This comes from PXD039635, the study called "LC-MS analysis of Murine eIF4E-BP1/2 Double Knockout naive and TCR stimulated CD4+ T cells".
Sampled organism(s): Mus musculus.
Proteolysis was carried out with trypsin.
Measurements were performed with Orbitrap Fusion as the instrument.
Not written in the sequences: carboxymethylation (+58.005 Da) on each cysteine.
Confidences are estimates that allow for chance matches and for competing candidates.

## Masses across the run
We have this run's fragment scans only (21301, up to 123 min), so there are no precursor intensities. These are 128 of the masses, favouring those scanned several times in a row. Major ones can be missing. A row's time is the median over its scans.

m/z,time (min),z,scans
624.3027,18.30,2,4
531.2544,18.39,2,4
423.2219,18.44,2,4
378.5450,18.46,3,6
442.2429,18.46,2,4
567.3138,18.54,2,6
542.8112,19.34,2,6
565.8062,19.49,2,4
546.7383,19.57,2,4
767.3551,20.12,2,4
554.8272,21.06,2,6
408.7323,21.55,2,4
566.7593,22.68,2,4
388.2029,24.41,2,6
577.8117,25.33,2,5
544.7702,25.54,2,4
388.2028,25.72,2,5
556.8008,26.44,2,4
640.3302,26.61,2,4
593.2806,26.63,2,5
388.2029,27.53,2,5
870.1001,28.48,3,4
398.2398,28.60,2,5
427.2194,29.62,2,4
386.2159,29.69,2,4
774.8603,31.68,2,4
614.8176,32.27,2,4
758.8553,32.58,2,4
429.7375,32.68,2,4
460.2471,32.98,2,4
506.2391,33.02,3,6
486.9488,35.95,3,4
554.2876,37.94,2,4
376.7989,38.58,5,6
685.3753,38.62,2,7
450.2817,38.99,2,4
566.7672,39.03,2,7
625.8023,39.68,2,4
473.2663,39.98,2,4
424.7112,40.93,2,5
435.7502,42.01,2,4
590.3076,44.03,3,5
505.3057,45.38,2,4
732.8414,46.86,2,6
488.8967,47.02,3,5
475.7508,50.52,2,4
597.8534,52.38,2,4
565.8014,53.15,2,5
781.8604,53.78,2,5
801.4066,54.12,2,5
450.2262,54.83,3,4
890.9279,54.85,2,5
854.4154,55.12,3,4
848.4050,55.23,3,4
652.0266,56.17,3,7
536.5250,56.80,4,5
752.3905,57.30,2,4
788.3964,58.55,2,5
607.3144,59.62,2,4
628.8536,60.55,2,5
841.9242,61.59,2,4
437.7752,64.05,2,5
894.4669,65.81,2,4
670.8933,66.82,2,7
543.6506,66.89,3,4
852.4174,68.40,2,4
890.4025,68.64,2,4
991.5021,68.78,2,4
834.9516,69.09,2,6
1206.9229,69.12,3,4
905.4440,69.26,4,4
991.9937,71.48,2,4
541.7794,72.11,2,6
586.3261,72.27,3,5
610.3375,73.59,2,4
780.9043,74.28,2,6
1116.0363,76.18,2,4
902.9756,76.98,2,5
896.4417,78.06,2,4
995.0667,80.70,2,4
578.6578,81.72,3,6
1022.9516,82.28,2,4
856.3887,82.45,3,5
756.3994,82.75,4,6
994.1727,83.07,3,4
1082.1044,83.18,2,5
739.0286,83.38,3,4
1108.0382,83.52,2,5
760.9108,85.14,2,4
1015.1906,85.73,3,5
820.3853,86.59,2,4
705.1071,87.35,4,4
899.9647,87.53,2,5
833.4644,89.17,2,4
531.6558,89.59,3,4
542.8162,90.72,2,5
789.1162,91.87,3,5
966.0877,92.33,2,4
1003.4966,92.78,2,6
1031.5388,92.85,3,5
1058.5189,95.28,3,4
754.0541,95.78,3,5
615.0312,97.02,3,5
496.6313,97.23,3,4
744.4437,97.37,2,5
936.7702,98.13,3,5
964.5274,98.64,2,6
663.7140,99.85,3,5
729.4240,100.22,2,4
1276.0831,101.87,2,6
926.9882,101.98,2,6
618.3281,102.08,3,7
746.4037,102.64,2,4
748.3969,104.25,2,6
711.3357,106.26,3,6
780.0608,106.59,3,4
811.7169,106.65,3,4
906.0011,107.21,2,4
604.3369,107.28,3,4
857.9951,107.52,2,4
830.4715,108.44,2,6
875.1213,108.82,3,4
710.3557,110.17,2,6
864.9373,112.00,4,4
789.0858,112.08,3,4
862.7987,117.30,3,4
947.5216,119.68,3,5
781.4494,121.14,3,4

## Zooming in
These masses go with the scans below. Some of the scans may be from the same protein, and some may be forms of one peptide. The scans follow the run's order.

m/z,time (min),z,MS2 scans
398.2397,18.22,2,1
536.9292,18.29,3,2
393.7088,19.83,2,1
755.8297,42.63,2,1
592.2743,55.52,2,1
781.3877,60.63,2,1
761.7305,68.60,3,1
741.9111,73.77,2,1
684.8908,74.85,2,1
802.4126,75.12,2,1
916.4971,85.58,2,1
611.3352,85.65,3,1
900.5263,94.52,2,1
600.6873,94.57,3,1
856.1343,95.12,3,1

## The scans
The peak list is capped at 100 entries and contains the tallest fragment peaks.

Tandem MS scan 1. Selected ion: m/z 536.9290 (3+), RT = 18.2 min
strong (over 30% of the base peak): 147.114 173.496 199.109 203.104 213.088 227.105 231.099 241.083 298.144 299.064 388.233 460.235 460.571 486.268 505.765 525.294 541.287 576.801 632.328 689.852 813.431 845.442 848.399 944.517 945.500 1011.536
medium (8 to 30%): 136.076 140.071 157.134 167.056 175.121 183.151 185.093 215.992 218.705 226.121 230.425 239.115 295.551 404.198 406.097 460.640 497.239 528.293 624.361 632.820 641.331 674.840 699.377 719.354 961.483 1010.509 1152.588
Hits:
#1 TEPEAAGSNQVHNVR, almost certain
Interpreted peaks: 175.121: y1, 388.233: y3, 525.294: y4, 624.361: y5, 1010.509: y9, 505.765: y9++, 541.287: y10++, 1152.588: y11, 576.801: y11++, 641.331: y12++, 689.852: y13++, 460.235: y13+++, 231.099: b2, 213.088: b2-H2O, 203.104: a2, 298.144: int PEA, 460.571: y13+++ isotope

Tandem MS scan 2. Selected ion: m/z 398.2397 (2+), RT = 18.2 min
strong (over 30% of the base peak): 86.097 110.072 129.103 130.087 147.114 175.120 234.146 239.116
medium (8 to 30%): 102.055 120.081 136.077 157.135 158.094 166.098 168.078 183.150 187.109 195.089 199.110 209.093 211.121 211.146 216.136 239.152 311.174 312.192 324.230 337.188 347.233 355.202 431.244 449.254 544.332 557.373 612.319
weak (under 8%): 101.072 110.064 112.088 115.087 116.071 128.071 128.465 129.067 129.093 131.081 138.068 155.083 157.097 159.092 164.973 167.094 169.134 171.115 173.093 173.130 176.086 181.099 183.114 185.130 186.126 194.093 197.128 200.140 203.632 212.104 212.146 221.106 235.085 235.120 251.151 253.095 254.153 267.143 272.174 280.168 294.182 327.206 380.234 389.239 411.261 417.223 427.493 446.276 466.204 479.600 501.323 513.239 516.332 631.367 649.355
Hits:
#1 HTPLISK, highly likely
Interpreted peaks: 147.114: y1, 234.146: y2, 347.233: y3, 557.373: y5, 239.116: b2, 449.254: b4, 129.103: y1-H2O, 130.087: y1-NH3, 216.136: y2-H2O, 221.106: b2-H2O, 431.244: b4-H2O, 544.332: b5-H2O, 631.367: b6-H2O, 211.121: a2, 389.239: precursor-H2O++, 294.182: int TPL-H2O, 312.192: int TPL, 324.230: int PLI, 411.261: int PLIS, 86.097: imm(L/I), 110.072: imm(H)

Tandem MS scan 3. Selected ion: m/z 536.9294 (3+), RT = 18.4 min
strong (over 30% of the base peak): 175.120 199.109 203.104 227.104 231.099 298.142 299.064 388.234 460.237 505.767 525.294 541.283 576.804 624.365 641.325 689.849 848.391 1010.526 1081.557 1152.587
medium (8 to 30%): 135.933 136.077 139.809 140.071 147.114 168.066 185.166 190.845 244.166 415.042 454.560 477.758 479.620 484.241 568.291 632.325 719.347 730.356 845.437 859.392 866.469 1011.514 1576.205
The same precursor as scan 1 and at about the same time. Recurring here: that scan's y9, y9++, y10++, y11, y11++, y12++, y13++ and y13+++.
Hits:
#1 TEPEAAGSNQVHNVR, almost certain
Interpreted peaks: 175.120: y1, 388.234: y3, 525.294: y4, 624.365: y5, 866.469: y7, 1010.526: y9, 505.767: y9++, 1081.557: y10, 541.283: y10++, 1152.587: y11, 576.804: y11++, 641.325: y12++, 689.849: y13++, 460.237: y13+++, 231.099: b2, 568.291: y11-NH3++, 632.325: y12-H2O++, 203.104: a2, 199.109: int EP-CO, 227.104: int EP, 298.142: int PEA

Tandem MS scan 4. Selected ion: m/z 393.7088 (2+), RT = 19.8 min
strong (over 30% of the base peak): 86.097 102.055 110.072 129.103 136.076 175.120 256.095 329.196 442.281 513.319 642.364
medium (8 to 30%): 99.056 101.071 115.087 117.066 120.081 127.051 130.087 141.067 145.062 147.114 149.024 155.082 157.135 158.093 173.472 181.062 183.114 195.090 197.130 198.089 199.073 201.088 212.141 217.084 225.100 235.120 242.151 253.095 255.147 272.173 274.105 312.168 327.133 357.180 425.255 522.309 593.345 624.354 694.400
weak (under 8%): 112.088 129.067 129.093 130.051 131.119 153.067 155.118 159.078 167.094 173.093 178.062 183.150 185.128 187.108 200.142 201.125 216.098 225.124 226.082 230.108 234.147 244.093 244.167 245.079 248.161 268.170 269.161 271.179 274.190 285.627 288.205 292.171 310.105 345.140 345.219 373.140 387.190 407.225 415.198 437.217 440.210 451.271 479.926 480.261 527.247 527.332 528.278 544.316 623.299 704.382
Hits:
#1 GSEALGPR, almost certain
Interpreted peaks: 175.120: y1, 272.173: y2, 329.196: y3, 442.281: y4, 513.319: y5, 642.364: y6, 145.062: b2, 274.105: b3, 345.140: b4, 158.093: y1-NH3, 255.147: y2-NH3, 312.168: y3-NH3, 425.255: y4-NH3, 624.354: y6-H2O, 127.051: b2-H2O, 256.095: b3-H2O, 327.133: b4-H2O, 440.210: b5-H2O, 117.066: a2, 155.082: int GP, 157.135: int AL-CO, 173.093: int EA-CO, 185.128: int AL, 199.073: int SE-H2O, 201.088: int EA, 217.084: int SE, 242.151: int ALG, 268.170: int LGP, 86.097: imm(L/I), 102.055: imm(E), 112.088: imm(R-NH3)

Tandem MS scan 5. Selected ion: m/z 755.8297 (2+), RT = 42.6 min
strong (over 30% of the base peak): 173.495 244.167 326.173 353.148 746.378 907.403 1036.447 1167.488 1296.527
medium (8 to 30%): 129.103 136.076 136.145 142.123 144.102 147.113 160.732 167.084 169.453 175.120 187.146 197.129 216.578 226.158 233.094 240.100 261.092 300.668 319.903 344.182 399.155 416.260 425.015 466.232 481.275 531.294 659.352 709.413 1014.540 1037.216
Hits:
#1 LTEMECSQDQLR, almost certain
Interpreted peaks: 175.120: y1, 416.260: y3, 531.294: y4, 659.352: y5, 746.378: y6, 907.403: y7, 1036.447: y8, 1167.488: y9, 1296.527: y10, 344.182: b3, 197.129: b2-H2O, 326.173: b3-H2O, 187.146: a2, 261.092: int EM

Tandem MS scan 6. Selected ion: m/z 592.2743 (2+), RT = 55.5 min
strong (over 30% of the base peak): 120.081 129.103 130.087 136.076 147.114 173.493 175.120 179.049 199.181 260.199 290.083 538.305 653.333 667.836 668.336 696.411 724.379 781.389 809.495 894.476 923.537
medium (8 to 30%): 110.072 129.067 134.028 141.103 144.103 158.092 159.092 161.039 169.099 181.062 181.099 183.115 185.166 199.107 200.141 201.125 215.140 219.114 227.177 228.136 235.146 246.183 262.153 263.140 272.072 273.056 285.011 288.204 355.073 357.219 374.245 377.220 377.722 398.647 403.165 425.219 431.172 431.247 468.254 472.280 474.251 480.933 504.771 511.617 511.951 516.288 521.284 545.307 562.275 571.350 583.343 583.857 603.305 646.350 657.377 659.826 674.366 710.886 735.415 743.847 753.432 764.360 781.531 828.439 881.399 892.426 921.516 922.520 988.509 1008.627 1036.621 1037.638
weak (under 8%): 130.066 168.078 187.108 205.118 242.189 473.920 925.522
Hits:
#1 CQLQDLYSR, almost certain
Interpreted peaks: 175.120: y1, 262.153: y2, 425.219: y3, 538.305: y4, 653.333: y5, 781.389: y6, 894.476: y7, 290.083: b2, 403.165: b3, 158.092: y1-NH3, 521.284: y4-NH3, 764.360: y6-NH3, 272.072: b2-H2O, 273.056: b2-NH3, 134.028: a1, 136.076: imm(Y)

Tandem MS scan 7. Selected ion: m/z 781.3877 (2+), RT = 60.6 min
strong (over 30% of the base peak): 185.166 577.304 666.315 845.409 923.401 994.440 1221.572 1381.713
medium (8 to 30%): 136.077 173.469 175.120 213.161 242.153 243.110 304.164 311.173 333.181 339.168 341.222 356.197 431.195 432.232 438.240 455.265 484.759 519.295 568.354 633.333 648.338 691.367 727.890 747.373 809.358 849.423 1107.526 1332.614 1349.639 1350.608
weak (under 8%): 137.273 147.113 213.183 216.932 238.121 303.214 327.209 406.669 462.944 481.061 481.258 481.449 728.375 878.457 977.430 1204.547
Hits:
#1 VIQNLANCAPFGEK, almost certain
Interpreted peaks: 147.113: y1, 333.181: y3, 577.304: y5, 648.338: y6, 809.358: y7, 923.401: y8, 994.440: y9, 1107.526: y10, 1221.572: y11, 1349.639: y12, 213.161: b2, 341.222: b3, 455.265: b4, 568.354: b5, 1204.547: y11-NH3, 1332.614: y12-NH3, 666.315: y12-H2O++, 438.240: b4-NH3, 185.166: a2, 242.153: int IQ, 243.110: int QN, 356.197: int IQN, 431.195: int PFGE

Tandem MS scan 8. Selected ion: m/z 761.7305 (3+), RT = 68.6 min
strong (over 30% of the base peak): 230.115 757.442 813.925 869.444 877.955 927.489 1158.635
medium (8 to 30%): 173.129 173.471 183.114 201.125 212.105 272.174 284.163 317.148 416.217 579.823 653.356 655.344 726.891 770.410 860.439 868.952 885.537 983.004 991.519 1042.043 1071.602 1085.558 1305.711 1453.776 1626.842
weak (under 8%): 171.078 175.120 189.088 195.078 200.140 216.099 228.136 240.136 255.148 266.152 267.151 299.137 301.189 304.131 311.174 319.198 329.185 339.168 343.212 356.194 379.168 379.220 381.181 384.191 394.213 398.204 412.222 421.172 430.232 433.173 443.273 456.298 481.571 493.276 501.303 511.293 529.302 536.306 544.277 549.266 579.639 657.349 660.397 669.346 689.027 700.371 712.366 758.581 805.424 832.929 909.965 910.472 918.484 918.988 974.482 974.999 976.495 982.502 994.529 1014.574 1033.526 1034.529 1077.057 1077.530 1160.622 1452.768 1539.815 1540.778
Hits:
#1 ISTQVQSSFFSGEKPGFLAPR, almost certain
Interpreted peaks: 175.120: y1, 272.174: y2, 343.212: y3, 456.298: y4, 757.442: y7, 379.220: y7++, 885.537: y8, 443.273: y8++, 1014.574: y9, 1071.602: y10, 536.306: y10++, 1158.635: y11, 579.823: y11++, 1305.711: y12, 653.356: y12++, 1452.768: y13, 726.891: y13++, 1539.815: y14, 770.410: y14++, 1626.842: y15, 813.925: y15++, 877.955: y16++, 927.489: y17++, 991.519: y18++, 1042.043: y19++, 1085.558: y20++, 201.125: b2, 430.232: b4, 529.302: b5, 255.148: y2-NH3, 868.952: y16-H2O++, 869.444: y16-NH3++, 918.484: y17-H2O++, 983.004: y18-NH3++, 1033.526: y19-NH3++, 183.114: b2-H2O, 284.163: b3-H2O, 412.222: b4-H2O, 511.293: b5-H2O, 173.129: a2, 501.303: a5, 171.078: int ST-H2O, 189.088: int ST, 200.140: int QV-CO, 212.105: int TQ-H2O, 216.099: int QS, 228.136: int QV, 230.115: int TQ, 299.137: int STQ-H2O, 311.174: int TQV-H2O, 317.148: int STQ, 329.185: int TQV, 356.194: int QVQ, 416.217: int STQV, 421.172: int FSGE, 918.988: y17-H2O++ isotope, 1453.776: y13 isotope

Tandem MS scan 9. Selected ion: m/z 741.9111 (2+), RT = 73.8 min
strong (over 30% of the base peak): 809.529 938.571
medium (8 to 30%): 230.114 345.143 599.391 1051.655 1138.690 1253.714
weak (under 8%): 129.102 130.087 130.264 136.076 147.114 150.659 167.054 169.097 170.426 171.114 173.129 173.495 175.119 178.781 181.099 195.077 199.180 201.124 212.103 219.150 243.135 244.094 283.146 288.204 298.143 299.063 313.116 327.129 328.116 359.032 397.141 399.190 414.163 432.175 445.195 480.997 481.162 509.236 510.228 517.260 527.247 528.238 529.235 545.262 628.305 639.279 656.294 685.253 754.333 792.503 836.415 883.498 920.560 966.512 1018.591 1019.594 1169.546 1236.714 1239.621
Hits:
#1 TQDSLEPLPTILR, almost certain
Interpreted peaks: 175.119: y1, 288.204: y2, 599.391: y5, 809.529: y7, 938.571: y8, 1051.655: y9, 1138.690: y10, 1253.714: y11, 230.114: b2, 345.143: b3, 432.175: b4, 545.262: b5, 792.503: y7-NH3, 920.560: y8-H2O, 212.103: b2-H2O, 327.129: b3-H2O, 328.116: b3-NH3, 414.163: b4-H2O, 527.247: b5-H2O, 528.238: b5-NH3, 656.294: b6-H2O, 754.333: b7-NH3, 517.260: a5, 173.129: int SL-CO, 201.124: int SL, 243.135: int LE, 244.094: int QD, 445.195: int DSLE

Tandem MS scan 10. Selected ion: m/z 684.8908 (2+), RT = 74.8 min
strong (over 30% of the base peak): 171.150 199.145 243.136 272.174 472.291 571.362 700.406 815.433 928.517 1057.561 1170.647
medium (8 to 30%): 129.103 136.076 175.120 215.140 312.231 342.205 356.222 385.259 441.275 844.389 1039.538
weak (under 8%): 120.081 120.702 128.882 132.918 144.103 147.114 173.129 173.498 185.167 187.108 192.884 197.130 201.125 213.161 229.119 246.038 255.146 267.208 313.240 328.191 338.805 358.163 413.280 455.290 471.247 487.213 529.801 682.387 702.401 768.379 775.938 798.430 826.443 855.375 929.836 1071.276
Hits:
#1 VVLELDEVSIPR, almost certain
Interpreted peaks: 175.120: y1, 272.174: y2, 385.259: y3, 472.291: y4, 571.362: y5, 700.406: y6, 815.433: y7, 928.517: y8, 1057.561: y9, 1170.647: y10, 199.145: b2, 312.231: b3, 441.275: b4, 798.430: b7, 255.146: y2-NH3, 682.387: y6-H2O, 171.150: a2, 413.280: a4, 173.129: int SI-CO, 185.167: int VL-CO, 187.108: int VS, 201.125: int SI, 213.161: int VL, 215.140: int LE-CO, 229.119: int LD, 243.136: int LE, 342.205: int VLE, 356.222: int LEL, 358.163: int ELD, 455.290: int VLEL, 471.247: int LELD

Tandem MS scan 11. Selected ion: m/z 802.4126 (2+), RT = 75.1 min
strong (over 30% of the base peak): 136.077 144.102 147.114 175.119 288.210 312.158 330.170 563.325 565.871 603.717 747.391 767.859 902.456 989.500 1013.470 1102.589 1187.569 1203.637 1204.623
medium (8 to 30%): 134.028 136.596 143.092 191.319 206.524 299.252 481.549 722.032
Hits:
#1 ESLATLSELDLGAER, highly likely
Interpreted peaks: 175.119: y1, 989.500: y9, 1102.589: y10, 1203.637: y11, 330.170: b3, 312.158: b3-H2O

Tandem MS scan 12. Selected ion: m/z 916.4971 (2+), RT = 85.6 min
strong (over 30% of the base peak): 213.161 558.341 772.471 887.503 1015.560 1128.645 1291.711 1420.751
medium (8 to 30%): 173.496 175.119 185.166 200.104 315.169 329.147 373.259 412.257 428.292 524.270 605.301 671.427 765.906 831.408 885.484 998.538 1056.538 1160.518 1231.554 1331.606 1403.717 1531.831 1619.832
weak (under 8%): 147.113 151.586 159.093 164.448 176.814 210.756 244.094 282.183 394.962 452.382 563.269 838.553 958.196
Hits:
#1 LVAQEYLQDTLGQVVR, almost certain
Interpreted peaks: 175.119: y1, 373.259: y3, 558.341: y5, 671.427: y6, 772.471: y7, 887.503: y8, 1015.560: y9, 1128.645: y10, 1291.711: y11, 1420.751: y12, 1619.832: y14, 213.161: b2, 412.257: b4, 998.538: y9-NH3, 1403.717: y12-NH3, 765.906: y13-H2O++, 524.270: b5-NH3, 185.166: a2, 200.104: int AQ, 244.094: int QD, 329.147: int AQE

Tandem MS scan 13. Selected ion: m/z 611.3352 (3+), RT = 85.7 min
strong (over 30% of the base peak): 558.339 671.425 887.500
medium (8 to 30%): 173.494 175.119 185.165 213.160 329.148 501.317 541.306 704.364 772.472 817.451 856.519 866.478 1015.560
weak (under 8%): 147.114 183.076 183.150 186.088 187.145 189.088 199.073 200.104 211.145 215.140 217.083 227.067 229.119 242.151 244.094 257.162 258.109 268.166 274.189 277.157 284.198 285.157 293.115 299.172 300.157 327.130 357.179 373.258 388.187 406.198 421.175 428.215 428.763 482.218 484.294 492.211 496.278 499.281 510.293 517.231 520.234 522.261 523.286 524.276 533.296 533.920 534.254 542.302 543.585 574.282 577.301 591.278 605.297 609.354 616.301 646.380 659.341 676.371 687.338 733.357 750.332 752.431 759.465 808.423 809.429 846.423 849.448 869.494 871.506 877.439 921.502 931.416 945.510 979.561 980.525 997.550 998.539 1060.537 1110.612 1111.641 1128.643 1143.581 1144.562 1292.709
The same neutral mass as scan 12, at another charge and at about the same time. Shared peaks include that scan's y1, y3, y5, y6, y7, y8, y9 and y10.
Hits:
#1 LVAQEYLQDTLGQVVR, almost certain
Interpreted peaks: 175.119: y1, 274.189: y2, 373.258: y3, 501.317: y4, 558.339: y5, 671.425: y6, 772.472: y7, 887.500: y8, 1015.560: y9, 1128.643: y10, 213.160: b2, 284.198: b3, 541.306: b5, 704.364: b6, 817.451: b7, 945.510: b8, 1060.537: b9, 257.162: y2-NH3, 484.294: y4-NH3, 869.494: y8-H2O, 997.550: y9-H2O, 998.539: y9-NH3, 499.281: y9-H2O++, 523.286: b5-H2O, 524.276: b5-NH3, 687.338: b6-NH3, 1143.581: b10-H2O, 1144.562: b10-NH3, 185.165: a2, 676.371: a6, 186.088: int GQ, 187.145: int TL-CO, 189.088: int DT-CO, 199.073: int DT-H2O, 200.104: int AQ, 215.140: int TL, 217.083: int DT, 242.151: int LQ, 244.094: int QD, 258.109: int QE, 277.157: int YL, 285.157: int GQV, 293.115: int EY, 299.172: int VAQ, 329.148: int AQE, 357.179: int LQD, 388.187: int EYL-H2O, 406.198: int EYL, 421.175: int QEY, 428.215: int VAQE, 492.211: int AQEY

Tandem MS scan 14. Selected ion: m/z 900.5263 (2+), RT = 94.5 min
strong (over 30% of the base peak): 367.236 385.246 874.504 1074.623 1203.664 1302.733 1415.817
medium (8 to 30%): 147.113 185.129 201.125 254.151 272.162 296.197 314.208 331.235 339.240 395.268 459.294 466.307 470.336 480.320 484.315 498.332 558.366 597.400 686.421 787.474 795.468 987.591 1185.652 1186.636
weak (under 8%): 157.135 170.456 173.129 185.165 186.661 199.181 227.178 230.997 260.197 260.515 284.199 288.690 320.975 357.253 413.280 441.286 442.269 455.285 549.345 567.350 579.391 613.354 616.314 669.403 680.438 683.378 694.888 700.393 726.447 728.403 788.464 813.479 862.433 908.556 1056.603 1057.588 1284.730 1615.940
Hits:
#1 ALSLLVESLSTQVQALK, almost certain
Interpreted peaks: 147.113: y1, 260.197: y2, 331.235: y3, 459.294: y4, 558.366: y5, 686.421: y6, 787.474: y7, 874.504: y8, 987.591: y9, 1074.623: y10, 1203.664: y11, 1302.733: y12, 1415.817: y13, 1615.940: y15, 185.129: b2, 272.162: b3, 385.246: b4, 498.332: b5, 597.400: b6, 726.447: b7, 813.479: b8, 314.208: y3-NH3, 441.286: y4-H2O, 442.269: y4-NH3, 669.403: y6-NH3, 1056.603: y10-H2O, 1057.588: y10-NH3, 1185.652: y11-H2O, 1186.636: y11-NH3, 1284.730: y12-H2O, 254.151: b3-H2O, 367.236: b4-H2O, 480.320: b5-H2O, 579.391: b6-H2O, 795.468: b8-H2O, 908.556: b9-H2O, 157.135: a2, 357.253: a4, 470.336: a5, 173.129: int LS-CO, 199.181: int LL-CO, 201.125: int LS, 227.178: int LL, 413.280: int SLLV

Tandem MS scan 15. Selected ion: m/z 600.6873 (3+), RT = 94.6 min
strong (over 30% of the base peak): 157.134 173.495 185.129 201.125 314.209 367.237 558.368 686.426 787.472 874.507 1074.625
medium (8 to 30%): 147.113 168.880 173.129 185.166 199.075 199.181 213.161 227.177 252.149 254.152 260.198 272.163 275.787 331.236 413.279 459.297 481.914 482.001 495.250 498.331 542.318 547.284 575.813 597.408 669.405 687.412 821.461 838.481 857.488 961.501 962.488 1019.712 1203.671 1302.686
The same neutral mass as scan 14, in a different charge state and at about the same time. Shared peaks include that scan's y3, y4, y5, y6, y7, y8, y10 and y11.
Hits:
#1 ALSLLVESLSTQVQALK, almost certain
Interpreted peaks: 147.113: y1, 260.198: y2, 331.236: y3, 459.297: y4, 558.368: y5, 686.426: y6, 787.472: y7, 874.507: y8, 1074.625: y10, 1203.671: y11, 185.129: b2, 272.163: b3, 498.331: b5, 597.408: b6, 314.209: y3-NH3, 669.405: y6-NH3, 857.488: y8-NH3, 254.152: b3-H2O, 367.237: b4-H2O, 157.134: a2, 173.129: int LS-CO, 185.166: int LV-CO, 199.181: int LL-CO, 201.125: int LS, 213.161: int LV, 227.177: int LL, 413.279: int SLLV

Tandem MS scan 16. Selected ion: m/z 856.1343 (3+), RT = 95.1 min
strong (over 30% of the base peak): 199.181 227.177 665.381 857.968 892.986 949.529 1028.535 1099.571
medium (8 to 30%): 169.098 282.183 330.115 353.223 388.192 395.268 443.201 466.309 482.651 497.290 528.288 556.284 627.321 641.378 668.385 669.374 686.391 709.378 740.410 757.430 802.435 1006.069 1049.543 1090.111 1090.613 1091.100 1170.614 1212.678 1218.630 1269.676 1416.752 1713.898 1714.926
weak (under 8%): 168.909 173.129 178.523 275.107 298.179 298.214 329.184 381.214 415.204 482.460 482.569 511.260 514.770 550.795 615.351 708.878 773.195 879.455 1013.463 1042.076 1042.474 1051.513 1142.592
Hits:
#1 LLCPAILAPSLFGLAPEHPAPGPAR, almost certain
Interpreted peaks: 497.290: y5, 665.381: y7, 802.435: y8, 1028.535: y10, 514.770: y10++, 1099.571: y11, 1269.676: y13, 1416.752: y14, 708.878: y14++, 1713.898: y17, 892.986: y18++, 949.529: y19++, 1006.069: y20++, 1090.111: y22++, 1170.614: y23++, 227.177: b2, 388.192: b3, 556.284: b5, 669.374: b6, 199.181: a2, 528.288: a5, 641.378: a6, 169.098: int PA, 275.107: int LC, 282.183: int PAI, 298.179: int PSL, 298.214: int AIL, 330.115: int CPA, 395.268: int PAIL, 443.201: int LCPA, 466.309: int PAILA, 615.351: int PSLFGL, 1090.613: y22++ isotope

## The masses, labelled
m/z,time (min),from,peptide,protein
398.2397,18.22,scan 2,HTPLISK,Rasal3
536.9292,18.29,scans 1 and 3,TEPEAAGSNQVHNVR,Rasal3
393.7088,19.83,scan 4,GSEALGPR,Rasal3
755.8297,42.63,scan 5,LTEMECSQDQLR,Rasal3
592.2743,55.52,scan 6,CQLQDLYSR,Rasal3
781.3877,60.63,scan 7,VIQNLANCAPFGEK,Rasal3
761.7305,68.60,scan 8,ISTQVQSSFFSGEKPGFLAPR,Rasal3
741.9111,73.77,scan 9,TQDSLEPLPTILR,Rasal3
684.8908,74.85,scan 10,VVLELDEVSIPR,Rasal3
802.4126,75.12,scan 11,ESLATLSELDLGAER,Rasal3
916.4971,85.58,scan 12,LVAQEYLQDTLGQVVR,Rasal3
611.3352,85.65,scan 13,LVAQEYLQDTLGQVVR,Rasal3
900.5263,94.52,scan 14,ALSLLVESLSTQVQALK,Rasal3
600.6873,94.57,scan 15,ALSLLVESLSTQVQALK,Rasal3
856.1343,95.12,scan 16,LLCPAILAPSLFGLAPEHPAPGPAR,Rasal3

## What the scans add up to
- Scans 1, 2, 3, 4, 5, 6, 7, 8, 9, 10, 11, 12, 13, 14, 15 and 16: 13 peptides of RAS protein activator like-3 (Rasal3, Q8C2K5). These scans cover residues 211-225, 258-272, 409-420, 541-556, 621-628, 638-662, 670-683, 748-760, 779-799, 804-810, 933-949, 957-965 and 994-1005 of its 1041 residues.